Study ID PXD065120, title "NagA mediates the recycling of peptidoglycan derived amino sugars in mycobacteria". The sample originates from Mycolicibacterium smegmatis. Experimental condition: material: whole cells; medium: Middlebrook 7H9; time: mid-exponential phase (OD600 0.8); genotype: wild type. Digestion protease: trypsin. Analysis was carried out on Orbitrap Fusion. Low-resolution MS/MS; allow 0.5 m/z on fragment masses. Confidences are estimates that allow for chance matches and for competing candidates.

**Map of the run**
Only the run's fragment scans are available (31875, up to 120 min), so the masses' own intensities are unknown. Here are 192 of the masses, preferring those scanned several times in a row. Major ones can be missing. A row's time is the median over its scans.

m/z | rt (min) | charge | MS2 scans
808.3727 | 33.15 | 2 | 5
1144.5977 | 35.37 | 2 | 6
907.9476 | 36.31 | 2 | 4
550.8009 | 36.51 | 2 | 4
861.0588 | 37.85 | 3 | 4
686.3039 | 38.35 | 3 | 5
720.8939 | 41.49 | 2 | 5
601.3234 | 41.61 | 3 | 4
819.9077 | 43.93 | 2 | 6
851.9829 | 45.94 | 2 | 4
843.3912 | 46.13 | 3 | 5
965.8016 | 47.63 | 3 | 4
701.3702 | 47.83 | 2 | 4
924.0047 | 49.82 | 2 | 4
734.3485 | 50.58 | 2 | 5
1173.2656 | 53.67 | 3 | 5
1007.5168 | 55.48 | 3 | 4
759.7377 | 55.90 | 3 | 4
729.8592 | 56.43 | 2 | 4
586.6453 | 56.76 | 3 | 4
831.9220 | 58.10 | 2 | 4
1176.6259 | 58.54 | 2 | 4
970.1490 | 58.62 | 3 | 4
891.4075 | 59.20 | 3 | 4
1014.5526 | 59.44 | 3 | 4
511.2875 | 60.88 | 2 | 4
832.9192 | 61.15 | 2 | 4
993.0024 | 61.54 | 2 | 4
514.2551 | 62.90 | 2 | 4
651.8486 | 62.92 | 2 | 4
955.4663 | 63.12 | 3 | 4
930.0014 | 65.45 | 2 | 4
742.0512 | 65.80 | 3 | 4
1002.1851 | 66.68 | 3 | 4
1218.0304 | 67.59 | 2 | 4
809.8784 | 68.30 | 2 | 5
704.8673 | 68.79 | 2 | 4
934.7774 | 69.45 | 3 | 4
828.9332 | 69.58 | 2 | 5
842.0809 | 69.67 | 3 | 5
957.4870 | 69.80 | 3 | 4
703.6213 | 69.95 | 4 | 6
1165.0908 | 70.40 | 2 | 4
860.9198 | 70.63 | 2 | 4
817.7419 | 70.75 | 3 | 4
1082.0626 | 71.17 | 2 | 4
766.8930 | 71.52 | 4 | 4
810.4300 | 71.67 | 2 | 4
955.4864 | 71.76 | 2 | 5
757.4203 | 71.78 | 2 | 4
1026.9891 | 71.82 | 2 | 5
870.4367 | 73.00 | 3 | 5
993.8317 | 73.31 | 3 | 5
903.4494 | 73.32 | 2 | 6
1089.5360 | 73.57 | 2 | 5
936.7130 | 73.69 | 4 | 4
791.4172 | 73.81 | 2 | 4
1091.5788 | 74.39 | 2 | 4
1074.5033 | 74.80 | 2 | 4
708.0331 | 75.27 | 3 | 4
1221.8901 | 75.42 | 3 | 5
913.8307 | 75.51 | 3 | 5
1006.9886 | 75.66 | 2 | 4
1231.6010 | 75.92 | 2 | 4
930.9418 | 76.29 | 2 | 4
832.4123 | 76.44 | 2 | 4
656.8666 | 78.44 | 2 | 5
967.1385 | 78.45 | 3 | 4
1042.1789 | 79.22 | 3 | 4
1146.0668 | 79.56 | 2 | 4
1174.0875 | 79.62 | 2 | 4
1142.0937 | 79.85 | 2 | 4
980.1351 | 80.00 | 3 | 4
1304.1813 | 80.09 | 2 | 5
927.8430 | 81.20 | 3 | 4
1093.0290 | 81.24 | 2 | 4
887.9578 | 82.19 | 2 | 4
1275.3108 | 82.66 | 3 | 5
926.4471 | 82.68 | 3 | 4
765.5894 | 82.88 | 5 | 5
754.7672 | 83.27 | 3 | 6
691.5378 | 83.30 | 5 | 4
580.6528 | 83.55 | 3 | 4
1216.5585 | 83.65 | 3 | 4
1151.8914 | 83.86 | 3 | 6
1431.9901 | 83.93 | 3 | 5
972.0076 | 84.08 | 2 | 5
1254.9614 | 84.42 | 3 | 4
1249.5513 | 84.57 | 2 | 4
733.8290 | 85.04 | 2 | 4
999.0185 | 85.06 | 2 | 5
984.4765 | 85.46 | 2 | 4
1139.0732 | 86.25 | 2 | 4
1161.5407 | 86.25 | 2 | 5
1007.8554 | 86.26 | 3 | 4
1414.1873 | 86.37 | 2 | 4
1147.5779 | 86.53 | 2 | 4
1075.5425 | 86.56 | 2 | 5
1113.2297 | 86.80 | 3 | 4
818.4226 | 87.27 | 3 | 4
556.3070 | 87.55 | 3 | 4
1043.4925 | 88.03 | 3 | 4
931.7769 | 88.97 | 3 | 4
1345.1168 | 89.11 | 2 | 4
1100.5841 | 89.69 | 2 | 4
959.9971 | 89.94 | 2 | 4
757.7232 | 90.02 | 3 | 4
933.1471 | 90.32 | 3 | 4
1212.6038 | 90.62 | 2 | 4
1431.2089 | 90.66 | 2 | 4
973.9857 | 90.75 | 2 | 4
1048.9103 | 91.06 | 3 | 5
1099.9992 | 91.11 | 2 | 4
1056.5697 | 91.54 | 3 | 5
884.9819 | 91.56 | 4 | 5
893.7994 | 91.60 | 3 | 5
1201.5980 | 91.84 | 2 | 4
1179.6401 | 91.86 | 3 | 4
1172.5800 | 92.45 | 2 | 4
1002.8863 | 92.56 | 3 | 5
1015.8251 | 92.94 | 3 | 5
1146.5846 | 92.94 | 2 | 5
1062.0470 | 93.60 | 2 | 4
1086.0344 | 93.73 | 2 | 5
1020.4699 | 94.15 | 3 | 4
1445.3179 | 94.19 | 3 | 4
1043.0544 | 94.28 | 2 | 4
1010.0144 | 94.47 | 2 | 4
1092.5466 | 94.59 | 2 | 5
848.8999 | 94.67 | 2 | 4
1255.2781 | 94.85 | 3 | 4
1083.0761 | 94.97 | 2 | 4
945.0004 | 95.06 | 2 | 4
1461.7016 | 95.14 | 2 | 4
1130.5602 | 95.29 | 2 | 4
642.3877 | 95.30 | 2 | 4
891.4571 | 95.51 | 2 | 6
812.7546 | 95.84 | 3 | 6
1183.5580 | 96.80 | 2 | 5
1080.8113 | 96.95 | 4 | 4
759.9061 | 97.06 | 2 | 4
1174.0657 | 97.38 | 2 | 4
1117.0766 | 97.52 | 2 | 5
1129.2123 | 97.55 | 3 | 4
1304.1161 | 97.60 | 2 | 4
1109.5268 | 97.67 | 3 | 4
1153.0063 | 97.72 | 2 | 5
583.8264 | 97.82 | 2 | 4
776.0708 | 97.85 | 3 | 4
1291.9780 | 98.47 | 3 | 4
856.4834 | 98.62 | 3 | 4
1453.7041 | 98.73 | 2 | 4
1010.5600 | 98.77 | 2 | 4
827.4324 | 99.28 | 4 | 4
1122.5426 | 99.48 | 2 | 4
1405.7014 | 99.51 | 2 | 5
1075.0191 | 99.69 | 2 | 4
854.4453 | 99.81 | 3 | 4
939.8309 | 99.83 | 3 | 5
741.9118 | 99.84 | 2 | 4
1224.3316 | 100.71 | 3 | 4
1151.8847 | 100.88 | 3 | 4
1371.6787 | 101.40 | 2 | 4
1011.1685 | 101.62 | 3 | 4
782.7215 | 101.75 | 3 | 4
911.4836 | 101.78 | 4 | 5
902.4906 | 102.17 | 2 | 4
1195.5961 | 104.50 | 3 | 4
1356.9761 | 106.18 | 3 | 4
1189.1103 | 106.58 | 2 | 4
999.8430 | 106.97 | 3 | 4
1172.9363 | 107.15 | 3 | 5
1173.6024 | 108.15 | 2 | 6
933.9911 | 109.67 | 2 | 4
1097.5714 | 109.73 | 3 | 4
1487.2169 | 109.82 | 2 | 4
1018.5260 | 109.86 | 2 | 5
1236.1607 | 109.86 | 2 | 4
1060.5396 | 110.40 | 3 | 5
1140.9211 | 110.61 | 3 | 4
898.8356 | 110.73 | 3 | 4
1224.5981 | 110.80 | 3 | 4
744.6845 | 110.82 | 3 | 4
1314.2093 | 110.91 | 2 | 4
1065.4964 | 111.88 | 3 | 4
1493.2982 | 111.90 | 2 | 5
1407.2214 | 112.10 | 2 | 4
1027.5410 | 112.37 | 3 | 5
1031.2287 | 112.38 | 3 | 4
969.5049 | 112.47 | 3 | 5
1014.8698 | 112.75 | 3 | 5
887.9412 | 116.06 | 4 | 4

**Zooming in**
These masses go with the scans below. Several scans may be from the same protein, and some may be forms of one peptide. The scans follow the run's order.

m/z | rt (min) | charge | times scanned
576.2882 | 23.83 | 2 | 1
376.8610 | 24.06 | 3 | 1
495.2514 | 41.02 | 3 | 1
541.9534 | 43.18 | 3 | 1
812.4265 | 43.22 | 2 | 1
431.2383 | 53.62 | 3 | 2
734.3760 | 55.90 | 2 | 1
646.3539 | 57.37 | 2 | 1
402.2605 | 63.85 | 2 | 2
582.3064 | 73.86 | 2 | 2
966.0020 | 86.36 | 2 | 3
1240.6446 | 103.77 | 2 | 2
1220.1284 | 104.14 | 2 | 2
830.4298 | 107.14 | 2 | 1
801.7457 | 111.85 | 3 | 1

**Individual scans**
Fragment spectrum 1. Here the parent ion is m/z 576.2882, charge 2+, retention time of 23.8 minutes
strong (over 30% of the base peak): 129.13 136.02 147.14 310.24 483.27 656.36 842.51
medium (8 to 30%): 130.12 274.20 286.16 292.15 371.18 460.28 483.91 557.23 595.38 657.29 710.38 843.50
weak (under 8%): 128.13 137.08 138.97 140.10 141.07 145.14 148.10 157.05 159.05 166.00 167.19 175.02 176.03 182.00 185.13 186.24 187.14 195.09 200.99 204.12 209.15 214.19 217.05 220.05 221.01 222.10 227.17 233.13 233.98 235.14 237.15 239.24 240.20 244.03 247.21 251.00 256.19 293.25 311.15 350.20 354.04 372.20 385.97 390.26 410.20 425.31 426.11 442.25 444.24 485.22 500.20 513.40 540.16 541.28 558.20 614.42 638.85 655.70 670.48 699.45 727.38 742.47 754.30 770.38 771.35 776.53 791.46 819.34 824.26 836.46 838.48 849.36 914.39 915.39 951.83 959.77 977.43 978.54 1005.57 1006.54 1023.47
Peptide: ADVRN[+0.9840]GIDYK (firm, 99%)
Protein: Adenosylhomocysteinase (ahcY, A4ZHR8)
Explained peaks: y(1)-H2O 129.13 | Imm-Y 136.02 | y(1) 147.14 | b(2) 187.14 | b(3) 286.16 | y(2)-H2O 292.15 | y(2) 310.24 | b(4) 442.25 | y(8)^2 483.27 | b(5) 557.23 | b(5) M+1 558.20 | y(5) 595.38 | b(6) 614.42 | a(7) 699.45 | y(6) 710.38 | b(7) 727.38 | b(8) 842.51 | b(8) M+1 843.50 | b(9) 1005.57 | b(9) M+1 1006.54

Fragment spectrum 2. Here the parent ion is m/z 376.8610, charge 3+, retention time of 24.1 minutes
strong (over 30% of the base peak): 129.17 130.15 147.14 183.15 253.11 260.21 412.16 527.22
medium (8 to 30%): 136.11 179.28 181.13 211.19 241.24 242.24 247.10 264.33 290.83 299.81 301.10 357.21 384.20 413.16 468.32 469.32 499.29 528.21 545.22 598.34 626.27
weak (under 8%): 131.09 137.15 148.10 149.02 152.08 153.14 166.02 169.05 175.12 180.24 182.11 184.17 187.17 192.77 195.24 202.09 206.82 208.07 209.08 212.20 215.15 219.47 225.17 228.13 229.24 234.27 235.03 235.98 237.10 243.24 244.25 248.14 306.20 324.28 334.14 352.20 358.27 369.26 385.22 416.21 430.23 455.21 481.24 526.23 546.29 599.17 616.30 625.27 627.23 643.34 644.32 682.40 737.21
Peptide: EYHDVQPLK (firm, 99%)
Protein: Adenosylhomocysteinase (ahcY, A4ZHR8)
Explained peaks: y(1)-H2O 129.17 | Imm-Y 136.11 | y(1) 147.14 | y(3)^2 179.28 | y(2) 260.21 | b(4)-H2O^2 264.33 | y(3) 357.21 | y(3) M+1 358.27 | b(3)-H2O 412.16 | b(3)-H2O M+1 413.16 | b(3) 430.23 | y(4)-NH3 468.32 | y(4)-NH3 M+1 469.32 | b(4) 545.22 | b(4) M+1 546.29 | b(5)-H2O 626.27 | b(5)-H2O M+1 627.23

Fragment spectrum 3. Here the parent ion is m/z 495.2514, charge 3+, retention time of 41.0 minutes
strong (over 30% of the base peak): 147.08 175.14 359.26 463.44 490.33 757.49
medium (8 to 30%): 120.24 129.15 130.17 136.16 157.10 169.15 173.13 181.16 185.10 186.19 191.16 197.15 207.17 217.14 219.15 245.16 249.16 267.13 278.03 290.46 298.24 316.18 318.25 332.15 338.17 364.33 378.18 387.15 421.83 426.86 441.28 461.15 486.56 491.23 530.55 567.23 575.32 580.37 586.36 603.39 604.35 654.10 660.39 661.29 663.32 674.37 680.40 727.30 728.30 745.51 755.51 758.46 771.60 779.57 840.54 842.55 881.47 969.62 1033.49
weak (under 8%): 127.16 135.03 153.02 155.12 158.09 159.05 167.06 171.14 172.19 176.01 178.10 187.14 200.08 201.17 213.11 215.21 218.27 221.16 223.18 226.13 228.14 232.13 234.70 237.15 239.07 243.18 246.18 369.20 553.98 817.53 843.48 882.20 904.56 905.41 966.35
Peptide: LAEHEM[+15.9949]PGLMALR (firm, 99%)
Protein: Adenosylhomocysteinase (ahcY, A4ZHR8)
Explained peaks: y(1)-H2O or a(2) 157.10 | b(2)-H2O 167.06 | y(1) 175.14 | b(2) 185.10 | b(4)^2 226.13 | y(3) 359.26 | b(6)^2 364.33 | b(8)^2 441.28 | y(4) 490.33 | y(4) M+1 491.23 | b(5) 580.37 | y(5) 603.39 | y(6) 660.39 | y(6) M+1 661.29 | b(6) 727.30 | y(7) 757.49 | y(7) M+1 758.46 | b(8) 881.47 | y(8) 904.56 | y(8) M+1 905.41 | y(9) 1033.49

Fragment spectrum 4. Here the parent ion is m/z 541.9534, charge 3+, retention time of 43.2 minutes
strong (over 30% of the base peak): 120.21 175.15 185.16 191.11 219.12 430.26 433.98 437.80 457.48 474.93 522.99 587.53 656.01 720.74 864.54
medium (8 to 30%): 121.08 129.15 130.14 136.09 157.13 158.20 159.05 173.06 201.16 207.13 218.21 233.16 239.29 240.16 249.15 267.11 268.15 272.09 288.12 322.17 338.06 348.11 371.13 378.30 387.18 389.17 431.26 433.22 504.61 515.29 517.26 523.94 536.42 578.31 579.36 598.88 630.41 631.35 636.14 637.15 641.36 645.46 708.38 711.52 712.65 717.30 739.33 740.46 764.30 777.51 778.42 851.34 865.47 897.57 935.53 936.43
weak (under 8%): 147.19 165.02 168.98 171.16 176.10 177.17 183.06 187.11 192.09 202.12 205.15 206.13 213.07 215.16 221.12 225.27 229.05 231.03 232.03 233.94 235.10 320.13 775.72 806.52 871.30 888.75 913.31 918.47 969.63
Peptide: LAEHEMPGLMALRR (firm, 99%)
Protein: Adenosylhomocysteinase (ahcY, A4ZHR8)
Explained peaks: a(2) or y(1)-H2O 157.13 | y(1) 175.15 | b(2) 185.16 | b(8)^2 or b(4)-H2O 433.22 | y(11)^3 437.80 | y(8)^2 457.48 | y(4) 515.29 | y(9)^2 522.99 | y(10)^2 587.53 | y(11)^2 656.01 | y(12)^2 720.74

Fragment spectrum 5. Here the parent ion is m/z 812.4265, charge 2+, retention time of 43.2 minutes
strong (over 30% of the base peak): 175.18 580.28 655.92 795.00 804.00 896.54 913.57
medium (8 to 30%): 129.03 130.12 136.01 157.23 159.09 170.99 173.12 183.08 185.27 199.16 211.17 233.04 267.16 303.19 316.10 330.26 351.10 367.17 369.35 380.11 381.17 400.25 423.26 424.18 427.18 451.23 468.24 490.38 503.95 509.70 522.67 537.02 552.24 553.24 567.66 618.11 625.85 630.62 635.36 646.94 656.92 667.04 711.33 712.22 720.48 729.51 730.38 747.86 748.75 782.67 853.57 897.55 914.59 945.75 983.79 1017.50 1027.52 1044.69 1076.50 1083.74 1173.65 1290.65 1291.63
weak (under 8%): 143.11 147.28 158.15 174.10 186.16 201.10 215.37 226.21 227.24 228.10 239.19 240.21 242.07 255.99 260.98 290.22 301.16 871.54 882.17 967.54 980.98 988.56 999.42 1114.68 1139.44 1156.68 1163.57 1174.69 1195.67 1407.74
The same neutral mass as scan 4, in a different charge state and at about the same time. Recurring here: scan 4's b(2), y(1), y(11)^2 and y(12)^2.
Peptide: LAEHEMPGLMALRR (firm, 99%)
Protein: Adenosylhomocysteinase (ahcY, A4ZHR8)
Explained peaks: a(2) 157.23 | y(1) 175.18 | b(2) 185.27 | a(4) 423.26 | b(4) 451.23 | a(5) 552.24 | b(5) 580.28 | y(11)^2 655.92 | b(6) 711.33 | y(12)^2 720.48 | y(8)-NH3 896.54 | y(8)-NH3 M+1 897.55 | y(8) 913.57 | y(8) M+1 914.59 | y(9)-NH3 1027.52 | y(9) 1044.69 | y(10)-NH3 1156.68 | b(11)-NH3 1163.57 | y(10) 1173.65 | y(10) M+1 1174.69

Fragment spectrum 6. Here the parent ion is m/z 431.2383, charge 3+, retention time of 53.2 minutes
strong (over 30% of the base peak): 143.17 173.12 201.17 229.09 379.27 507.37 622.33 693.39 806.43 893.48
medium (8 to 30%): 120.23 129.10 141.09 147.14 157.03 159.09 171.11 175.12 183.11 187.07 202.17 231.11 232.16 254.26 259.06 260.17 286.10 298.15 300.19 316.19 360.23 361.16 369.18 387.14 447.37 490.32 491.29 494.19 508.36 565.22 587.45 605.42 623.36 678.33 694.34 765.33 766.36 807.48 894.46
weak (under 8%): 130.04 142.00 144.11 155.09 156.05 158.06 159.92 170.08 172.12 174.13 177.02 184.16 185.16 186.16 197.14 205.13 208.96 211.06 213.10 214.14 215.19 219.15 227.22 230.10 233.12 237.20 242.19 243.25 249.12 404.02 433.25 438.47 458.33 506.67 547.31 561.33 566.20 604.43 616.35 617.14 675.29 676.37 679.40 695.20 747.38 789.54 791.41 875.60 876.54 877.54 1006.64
Peptide: VADLSLADFGRK (firm, 99%)
Protein: Adenosylhomocysteinase (ahcY, A4ZHR8)
Explained peaks: Imm-F 120.23 | y(1)-H2O 129.10 | a(2) 143.17 | y(1) 147.14 | b(2) 171.11 | y(4)^2 254.26 | b(3) 286.10 | b(6)^2 300.19 | y(3) 360.23 | y(8)^2 447.37 | y(4)-NH3 490.32 | y(4) 507.37 | y(4) M+1 508.36 | y(10)^2 561.33 | y(5) 622.33 | y(5) M+1 623.36 | y(6) 693.39 | y(6) M+1 694.34 | y(7) 806.43 | y(7) M+1 807.48 | y(8) 893.48 | y(8) M+1 894.46 | y(9) 1006.64

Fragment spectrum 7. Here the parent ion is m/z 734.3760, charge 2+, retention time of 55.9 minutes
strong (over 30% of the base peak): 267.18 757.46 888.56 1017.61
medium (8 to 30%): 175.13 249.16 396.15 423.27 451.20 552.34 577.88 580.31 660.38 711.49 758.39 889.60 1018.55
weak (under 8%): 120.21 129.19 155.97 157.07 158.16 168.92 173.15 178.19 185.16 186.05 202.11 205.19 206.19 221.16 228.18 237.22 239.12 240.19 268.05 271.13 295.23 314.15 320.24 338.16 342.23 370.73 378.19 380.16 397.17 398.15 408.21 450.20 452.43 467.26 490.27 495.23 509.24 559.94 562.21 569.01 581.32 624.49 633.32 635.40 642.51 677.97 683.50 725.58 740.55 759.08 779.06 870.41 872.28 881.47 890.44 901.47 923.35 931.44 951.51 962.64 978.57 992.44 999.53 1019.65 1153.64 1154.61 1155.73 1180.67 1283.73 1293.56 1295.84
Relative to scan 3, the neutral mass is about 15.99 Da lighter. The peaks in common include that scan's b(2), b(5), y(1), y(4), y(6) and y(7). Moved by the same mass: that scan's b(6) to 711.49, y(8) to 888.56, y(9) to 1017.61.
Peptide: LAEHEMPGLMALR (firm, 99%)
Protein: Adenosylhomocysteinase (ahcY, A4ZHR8)
Explained peaks: y(1) 175.13 | b(2) 185.16 | y(2)-NH3 271.13 | b(3) 314.15 | y(3)-NH3 342.23 | a(4) 423.27 | b(4) 451.20 | y(4) 490.27 | a(5) 552.34 | b(5)-H2O 562.21 | y(10)^2 577.88 | b(5) 580.31 | b(5) M+1 581.32 | y(6) 660.38 | y(12)^2 677.97 | b(6) 711.49 | precursor-H2O^2 725.58 | y(7) 757.46 | y(7) M+1 758.39 | y(8) 888.56 | y(8) M+1 889.60 | y(9)-H2O 999.53 | y(9) 1017.61 | y(9) M+1 1018.55 | y(10) 1154.61 | y(10) M+1 1155.73 | b(11) 1180.67

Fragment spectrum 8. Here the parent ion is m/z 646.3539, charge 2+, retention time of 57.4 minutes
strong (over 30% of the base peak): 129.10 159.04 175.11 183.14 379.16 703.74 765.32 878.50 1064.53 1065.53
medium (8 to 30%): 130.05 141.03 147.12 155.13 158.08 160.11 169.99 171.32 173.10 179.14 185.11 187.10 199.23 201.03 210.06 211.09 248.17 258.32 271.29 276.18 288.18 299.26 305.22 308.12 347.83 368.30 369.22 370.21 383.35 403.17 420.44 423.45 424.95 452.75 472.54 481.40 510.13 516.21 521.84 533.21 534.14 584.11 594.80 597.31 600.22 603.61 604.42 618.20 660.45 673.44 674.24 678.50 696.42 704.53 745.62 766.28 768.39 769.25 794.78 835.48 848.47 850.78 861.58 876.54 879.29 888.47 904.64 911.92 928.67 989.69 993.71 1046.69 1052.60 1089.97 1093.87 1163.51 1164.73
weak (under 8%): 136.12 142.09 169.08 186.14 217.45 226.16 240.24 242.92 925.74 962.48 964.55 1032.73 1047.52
Peptide: KVADLSLADFGR (firm, 99%)
Protein: Adenosylhomocysteinase (ahcY, A4ZHR8)
Explained peaks: y(1)-NH3 158.08 | y(1) 175.11 | b(2)-H2O 210.06 | a(3) 271.29 | b(3) 299.26 | y(3) 379.16 | y(7)^2 383.35 | b(6)-NH3 597.31 | y(7) 765.32 | y(7) M+1 766.28 | y(8) 878.50 | y(10) 1064.53 | y(10) M+1 1065.53 | y(11) 1163.51

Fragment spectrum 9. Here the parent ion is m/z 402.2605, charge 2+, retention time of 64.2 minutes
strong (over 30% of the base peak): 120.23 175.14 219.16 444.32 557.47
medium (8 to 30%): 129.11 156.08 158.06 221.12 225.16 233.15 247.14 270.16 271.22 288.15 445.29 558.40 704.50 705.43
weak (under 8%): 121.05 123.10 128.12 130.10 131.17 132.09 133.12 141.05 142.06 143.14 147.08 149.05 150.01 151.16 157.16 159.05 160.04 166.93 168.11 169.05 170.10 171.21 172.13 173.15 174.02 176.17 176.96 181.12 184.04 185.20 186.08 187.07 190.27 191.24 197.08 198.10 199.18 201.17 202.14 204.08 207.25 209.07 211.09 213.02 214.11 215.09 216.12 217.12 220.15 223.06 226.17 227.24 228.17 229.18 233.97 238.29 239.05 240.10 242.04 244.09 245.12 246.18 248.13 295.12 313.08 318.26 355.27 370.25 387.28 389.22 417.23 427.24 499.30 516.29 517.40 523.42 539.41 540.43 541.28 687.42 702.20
Peptide: VFLGVLR (firm, 99%)
Protein: Adenosylhomocysteinase (ahcY, A4ZHR8)
Explained peaks: Imm-F 120.23 | y(1)-NH3 158.06 | y(1) 175.14 | a(2) 219.16 | b(2) 247.14 | y(2)-H2O 270.16 | y(2)-NH3 271.22 | y(2) 288.15 | y(3)-NH3 370.25 | y(3) 387.28 | b(4) 417.23 | y(4)-NH3 427.24 | y(4) 444.32 | y(4) M+1 445.29 | b(5) 516.29 | b(5) M+1 517.40 | y(5) 557.47 | y(5) M+1 558.40 | y(6)-NH3 687.42 | y(6) 704.50 | y(6) M+1 705.43

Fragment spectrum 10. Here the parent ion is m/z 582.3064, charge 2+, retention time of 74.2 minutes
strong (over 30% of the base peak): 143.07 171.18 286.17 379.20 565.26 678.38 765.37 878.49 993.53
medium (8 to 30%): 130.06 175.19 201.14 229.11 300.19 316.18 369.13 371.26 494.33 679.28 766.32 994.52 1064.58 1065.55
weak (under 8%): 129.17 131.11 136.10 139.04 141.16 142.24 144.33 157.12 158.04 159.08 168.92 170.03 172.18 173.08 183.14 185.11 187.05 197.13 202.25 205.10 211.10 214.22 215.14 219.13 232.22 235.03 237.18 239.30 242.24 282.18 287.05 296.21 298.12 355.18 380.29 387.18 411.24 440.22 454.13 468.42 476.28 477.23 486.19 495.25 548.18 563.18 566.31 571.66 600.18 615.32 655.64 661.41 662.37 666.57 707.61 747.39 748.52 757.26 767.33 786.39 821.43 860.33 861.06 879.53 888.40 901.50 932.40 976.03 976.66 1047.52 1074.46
Compared with scan 6, the neutral mass is about 128.09 Da lighter. Shared peaks include that scan's b(2) and b(3). Shifted by that mass: that scan's y(3) to 232.22 (y(2) here), y(4) to 379.20 (y(3) here), y(5) to 494.33 (y(4) here), y(6) to 565.26 (y(5) here), y(7) to 678.38 (y(6) here).
Peptide: VADLSLADFGR (firm, 99%)
Protein: Adenosylhomocysteinase (ahcY, A4ZHR8)
Explained peaks: a(2) 143.07 | y(1)-H2O 157.12 | y(1)-NH3 158.04 | b(2) 171.18 | y(1) 175.19 | y(2)-H2O 214.22 | y(2) 232.22 | b(3) 286.17 | a(4) 371.26 | y(3) 379.20 | y(3) M+1 380.29 | b(5)-H2O 468.42 | y(4)-H2O 476.28 | y(4)-NH3 477.23 | b(5) 486.19 | y(4) 494.33 | y(4) M+1 495.25 | y(5)-NH3 548.18 | y(5) 565.26 | y(5) M+1 566.31 | y(6)-NH3 661.41 | y(6)-NH3 M+1 662.37 | y(6) 678.38 | y(6) M+1 679.28 | y(7)-H2O 747.39 | y(7)-H2O M+1 748.52 | y(7) 765.37 | y(7) M+1 766.32 | y(8) 878.49 | y(8) M+1 879.53 | b(9) 932.40 | y(9) 993.53 | y(9) M+1 994.52 | y(10) 1064.58 | y(10) M+1 1065.55

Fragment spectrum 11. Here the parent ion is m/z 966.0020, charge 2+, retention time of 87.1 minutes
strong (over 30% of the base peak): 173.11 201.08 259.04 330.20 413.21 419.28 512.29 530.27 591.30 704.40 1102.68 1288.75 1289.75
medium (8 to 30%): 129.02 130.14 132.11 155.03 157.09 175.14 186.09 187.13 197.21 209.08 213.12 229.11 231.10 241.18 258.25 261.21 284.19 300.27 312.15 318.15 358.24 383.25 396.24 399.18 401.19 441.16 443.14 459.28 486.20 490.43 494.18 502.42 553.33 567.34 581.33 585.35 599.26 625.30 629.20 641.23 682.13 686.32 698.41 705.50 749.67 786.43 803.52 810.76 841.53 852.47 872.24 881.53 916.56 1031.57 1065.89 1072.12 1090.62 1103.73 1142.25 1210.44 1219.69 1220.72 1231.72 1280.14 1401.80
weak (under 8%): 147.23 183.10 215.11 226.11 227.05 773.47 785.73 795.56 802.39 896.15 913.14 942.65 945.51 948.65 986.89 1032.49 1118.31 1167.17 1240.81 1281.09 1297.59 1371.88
Peptide: TVEEAIGEADIVITATGNK (firm, 99%)
Protein: Adenosylhomocysteinase (ahcY, A4ZHR8)
Explained peaks: y(1) 147.23 | a(2) 173.11 | b(2)-H2O 183.10 | b(2) 201.08 | y(2) 261.21 | y(3)-H2O 300.27 | b(3)-H2O 312.15 | y(3) 318.15 | b(3) 330.20 | y(4) 419.28 | b(4)-H2O 441.16 | b(4) 459.28 | y(5) 490.43 | b(5)-H2O 512.29 | b(5) 530.27 | y(6) 591.30 | b(6)-H2O 625.30 | y(7) 704.40 | y(7) M+1 705.50 | y(8)-NH3 786.43 | y(8) 803.52 | y(9) 916.56 | y(10) 1031.57 | y(10) M+1 1032.49 | y(11) 1102.68 | y(11) M+1 1103.73 | y(12) 1231.72 | y(13) 1288.75 | y(13) M+1 1289.75 | y(14) 1401.80

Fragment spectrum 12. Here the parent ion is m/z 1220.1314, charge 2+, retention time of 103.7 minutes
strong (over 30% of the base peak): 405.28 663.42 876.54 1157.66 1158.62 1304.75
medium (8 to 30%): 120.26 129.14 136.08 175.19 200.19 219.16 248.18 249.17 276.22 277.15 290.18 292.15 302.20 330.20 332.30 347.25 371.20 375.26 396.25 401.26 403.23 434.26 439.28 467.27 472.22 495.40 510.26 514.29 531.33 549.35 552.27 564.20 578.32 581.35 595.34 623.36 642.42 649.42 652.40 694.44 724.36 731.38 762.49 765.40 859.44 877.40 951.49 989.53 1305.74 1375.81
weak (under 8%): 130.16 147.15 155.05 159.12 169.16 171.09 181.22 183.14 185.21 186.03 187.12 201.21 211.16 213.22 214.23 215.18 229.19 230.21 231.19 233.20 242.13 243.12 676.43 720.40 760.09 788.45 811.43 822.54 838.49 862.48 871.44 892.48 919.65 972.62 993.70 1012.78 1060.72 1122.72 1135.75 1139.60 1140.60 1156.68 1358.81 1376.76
Peptide: LYQFAAAGELAFPAINVNDSVTK (firm, 99%)
Protein: Adenosylhomocysteinase (ahcY, A4ZHR8)
Explained peaks: Imm-F 120.26 | y(1)-H2O 129.14 | Imm-Y 136.08 | y(1) 147.15 | y(2)-NH3 231.19 | y(2) 248.18 | a(2) 249.17 | b(2) 277.15 | y(3)-NH3 330.20 | y(3) 347.25 | b(3) 405.28 | y(4) 434.26 | y(5)-H2O 531.33 | y(5) 549.35 | b(4) 552.27 | a(5) 595.34 | b(5) 623.36 | y(6) 663.42 | b(6)-H2O 676.43 | b(6) 694.44 | y(7) 762.49 | b(7) 765.40 | b(8) 822.54 | y(8)-NH3 859.44 | y(8) 876.54 | y(8) M+1 877.40 | b(9) 951.49 | y(9)-NH3 972.62 | y(9) 989.53 | y(10) 1060.72 | b(11) 1135.75 | y(11)-H2O 1139.60 | y(11)-NH3 1140.60 | y(11) 1157.66 | y(11) M+1 1158.62 | y(12) 1304.75 | y(12) M+1 1305.74 | y(13)-NH3 1358.81 | y(13) 1375.81 | y(13) M+1 1376.76

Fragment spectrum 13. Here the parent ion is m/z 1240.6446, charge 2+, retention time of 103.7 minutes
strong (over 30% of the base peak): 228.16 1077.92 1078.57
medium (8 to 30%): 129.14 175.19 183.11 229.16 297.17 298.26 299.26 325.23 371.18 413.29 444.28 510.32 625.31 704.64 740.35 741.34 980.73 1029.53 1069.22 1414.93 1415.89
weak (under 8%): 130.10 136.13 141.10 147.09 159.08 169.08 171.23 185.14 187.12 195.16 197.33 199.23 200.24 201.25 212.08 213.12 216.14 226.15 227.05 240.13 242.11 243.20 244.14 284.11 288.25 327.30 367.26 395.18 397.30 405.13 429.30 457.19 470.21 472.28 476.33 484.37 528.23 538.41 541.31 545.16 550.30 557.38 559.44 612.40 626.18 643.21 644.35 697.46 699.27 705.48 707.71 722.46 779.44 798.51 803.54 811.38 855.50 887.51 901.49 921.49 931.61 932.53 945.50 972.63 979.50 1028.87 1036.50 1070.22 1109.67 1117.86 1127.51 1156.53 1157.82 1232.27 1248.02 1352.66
Compared with scan 9, the neutral mass is about 1676.77 Da heavier. Shared peaks include scan 9's y(1), y(2), y(4), y(5) and y(6).
Peptide: AGVVPPAEDDDPAEWKVFLGVLR (firm, 99%)
Protein: Adenosylhomocysteinase (ahcY, A4ZHR8)
Explained peaks: b(2) 129.14 | Imm-W 159.08 | y(1) 175.19 | a(3) 200.24 | b(3) 228.16 | y(2) 288.25 | a(4) 299.26 | b(4) 327.30 | y(4) 444.28 | y(5) 557.38 | y(6) 704.64 | y(6) M+1 705.48 | y(7) 803.54 | y(8) 931.61 | y(17)^2 980.73 | y(19)^2 1077.92 | y(9) 1117.86 | y(12) 1414.93 | y(12) M+1 1415.89

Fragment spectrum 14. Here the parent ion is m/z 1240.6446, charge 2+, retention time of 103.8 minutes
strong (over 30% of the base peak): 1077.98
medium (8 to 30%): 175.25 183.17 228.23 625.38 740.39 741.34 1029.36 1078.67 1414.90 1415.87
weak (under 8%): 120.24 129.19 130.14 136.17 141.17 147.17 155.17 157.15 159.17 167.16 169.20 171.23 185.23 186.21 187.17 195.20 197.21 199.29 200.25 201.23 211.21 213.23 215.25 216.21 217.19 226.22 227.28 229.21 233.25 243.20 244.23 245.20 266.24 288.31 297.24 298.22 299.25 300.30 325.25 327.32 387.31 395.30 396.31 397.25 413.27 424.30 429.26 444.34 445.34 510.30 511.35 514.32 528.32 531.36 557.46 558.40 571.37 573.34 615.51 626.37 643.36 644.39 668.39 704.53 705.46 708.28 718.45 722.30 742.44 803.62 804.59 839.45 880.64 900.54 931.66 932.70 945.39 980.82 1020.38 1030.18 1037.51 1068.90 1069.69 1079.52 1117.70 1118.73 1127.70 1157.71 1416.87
The same precursor as scan 13 and at about the same time. Recurring here: scan 13's y(4), y(5), y(6), y(7), y(8), y(9), y(12) and y(19)^2.
Peptide: AGVVPPAEDDDPAEWKVFLGVLR (firm, 99%)
Protein: Adenosylhomocysteinase (ahcY, A4ZHR8)
Explained peaks: Imm-F 120.24 | b(2) 129.19 | y(1)-H2O 157.15 | Imm-W 159.17 | y(1) 175.25 | a(3) 200.25 | b(3) 228.23 | y(2) 288.31 | a(4) 299.25 | b(4) 327.32 | y(3) 387.31 | b(5) 424.30 | y(4) 444.34 | y(4) M+1 445.34 | y(5) 557.46 | y(5) M+1 558.40 | y(6) 704.53 | y(6) M+1 705.46 | y(7) 803.62 | y(7) M+1 804.59 | y(8) 931.66 | y(8) M+1 932.70 | y(18)^2 1029.36 | y(19)^2 1077.98 | y(9) 1117.70 | y(9) M+1 1118.73 | y(12) 1414.90 | y(12) M+1 1415.87

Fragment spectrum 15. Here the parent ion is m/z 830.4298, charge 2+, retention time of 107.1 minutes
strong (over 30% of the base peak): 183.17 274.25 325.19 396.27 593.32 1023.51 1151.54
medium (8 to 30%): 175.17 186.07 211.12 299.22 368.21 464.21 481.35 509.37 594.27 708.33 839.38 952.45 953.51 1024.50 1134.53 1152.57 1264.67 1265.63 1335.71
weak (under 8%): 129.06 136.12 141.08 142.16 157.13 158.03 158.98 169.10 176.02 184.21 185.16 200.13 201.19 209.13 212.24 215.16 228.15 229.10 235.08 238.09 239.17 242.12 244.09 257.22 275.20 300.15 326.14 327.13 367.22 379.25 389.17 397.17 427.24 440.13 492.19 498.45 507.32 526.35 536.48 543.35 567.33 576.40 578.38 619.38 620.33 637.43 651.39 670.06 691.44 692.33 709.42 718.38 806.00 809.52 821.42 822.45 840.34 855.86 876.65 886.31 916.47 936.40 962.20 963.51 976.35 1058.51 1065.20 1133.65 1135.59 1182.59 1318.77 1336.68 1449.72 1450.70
Peptide: PINALQALMDGFDVR (firm, 99%)
Protein: Adenosylhomocysteinase (ahcY, A4ZHR8)
Explained peaks: y(1)-H2O 157.13 | y(1) 175.17 | a(2) 183.17 | b(2) 211.12 | y(2)-NH3 257.22 | y(2) 274.25 | b(3) 325.19 | a(4) 368.21 | b(4)-NH3 379.25 | y(3) 389.17 | b(4) 396.27 | b(4) M+1 397.17 | a(5) 481.35 | b(5) 509.37 | y(5) 593.32 | y(5) M+1 594.27 | b(6)-H2O 619.38 | b(6)-NH3 620.33 | b(6) 637.43 | y(6) 708.33 | y(6) M+1 709.42 | y(7) 839.38 | y(7) M+1 840.34 | y(8) 952.45 | y(8) M+1 953.51 | y(9) 1023.51 | y(9) M+1 1024.50 | y(10)-H2O 1133.65 | y(10)-NH3 1134.53 | y(10)-NH3 M+1 1135.59 | y(10) 1151.54 | y(10) M+1 1152.57 | y(11) 1264.67 | y(11) M+1 1265.63 | y(12) 1335.71 | y(12) M+1 1336.68 | y(13) 1449.72 | y(13) M+1 1450.70

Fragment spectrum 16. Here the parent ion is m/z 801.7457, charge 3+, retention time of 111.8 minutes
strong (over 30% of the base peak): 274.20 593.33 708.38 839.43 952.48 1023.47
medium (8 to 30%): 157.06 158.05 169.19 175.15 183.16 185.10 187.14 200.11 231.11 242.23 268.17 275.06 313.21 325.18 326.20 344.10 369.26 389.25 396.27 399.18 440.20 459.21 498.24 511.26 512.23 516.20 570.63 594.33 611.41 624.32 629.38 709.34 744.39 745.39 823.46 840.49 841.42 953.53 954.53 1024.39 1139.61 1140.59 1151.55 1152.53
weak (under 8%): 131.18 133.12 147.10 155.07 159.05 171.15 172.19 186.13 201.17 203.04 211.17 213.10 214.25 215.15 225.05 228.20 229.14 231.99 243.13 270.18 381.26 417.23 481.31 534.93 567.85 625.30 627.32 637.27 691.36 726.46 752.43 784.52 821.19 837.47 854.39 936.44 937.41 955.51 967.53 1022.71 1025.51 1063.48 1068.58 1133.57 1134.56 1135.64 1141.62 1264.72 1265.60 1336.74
Compared with scan 15, this peptide measures about 743.37 Da heavier. The peaks in common include that scan's y(3), y(5), y(6), y(7), y(8), y(9), y(10) and y(11). Shifted by that mass: that scan's b(3) to 1068.58 (b(10) here), b(4) to 1139.61 (b(11) here).
Peptide: VSVTEIDPINALQALMDGFDVR (firm, 99%)
Protein: Adenosylhomocysteinase (ahcY, A4ZHR8)
Explained peaks: y(1)-H2O 157.06 | b(2)-H2O 169.19 | y(1) 175.15 | b(2) 187.14 | b(3)-H2O 268.17 | y(2) 274.20 | b(4)-H2O 369.26 | y(3) 389.25 | b(5)-H2O 498.24 | y(9)^2 512.23 | b(5) 516.20 | b(11)^2 570.63 | y(5) 593.33 | y(5) M+1 594.33 | b(6)-H2O 611.41 | b(6) 629.38 | y(6) 708.38 | y(6) M+1 709.34 | b(7) 744.39 | b(8)-H2O 823.46 | y(7) 839.43 | y(7) M+1 840.49 | y(8) 952.48 | y(8) M+1 953.53 | y(9) 1023.47 | y(9) M+1 1024.39 | b(10) 1068.58 | y(10)-H2O 1133.57 | y(10)-NH3 1134.56 | y(10)-NH3 M+1 1135.64 | b(11) 1139.61 | b(11) M+1 1140.59 | y(10) 1151.55 | y(21)^2 1152.53 | y(11) 1264.72

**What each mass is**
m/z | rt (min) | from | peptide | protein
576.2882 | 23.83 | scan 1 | ADVRN[+0.9840]GIDYK | ahcY
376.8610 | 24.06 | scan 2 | EYHDVQPLK | ahcY
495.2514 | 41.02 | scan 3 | LAEHEM[+15.9949]PGLMALR | ahcY
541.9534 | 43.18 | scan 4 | LAEHEMPGLMALRR | ahcY
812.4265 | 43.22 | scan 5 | LAEHEMPGLMALRR | ahcY
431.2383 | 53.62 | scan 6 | VADLSLADFGRK | ahcY
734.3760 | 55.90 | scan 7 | LAEHEMPGLMALR | ahcY
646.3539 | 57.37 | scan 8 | KVADLSLADFGR | ahcY
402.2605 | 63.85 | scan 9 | VFLGVLR | ahcY
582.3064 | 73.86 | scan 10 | VADLSLADFGR | ahcY
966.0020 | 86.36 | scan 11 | TVEEAIGEADIVITATGNK | ahcY
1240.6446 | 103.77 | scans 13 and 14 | AGVVPPAEDDDPAEWKVFLGVLR | ahcY
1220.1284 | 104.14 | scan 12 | LYQFAAAGELAFPAINVNDSVTK | ahcY
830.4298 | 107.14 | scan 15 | PINALQALMDGFDVR | ahcY
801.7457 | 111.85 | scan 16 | VSVTEIDPINALQALMDGFDVR | ahcY

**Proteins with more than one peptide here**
- Scans 1, 2, 3, 4, 5, 6, 7, 8, 9, 10, 11, 12, 13, 14, 15 and 16: 13 peptides of Adenosylhomocysteinase (ahcY, A4ZHR8). These scans cover residues 6-27, 31-53, 164-186, 217-239 and 292-332 of its 485 residues.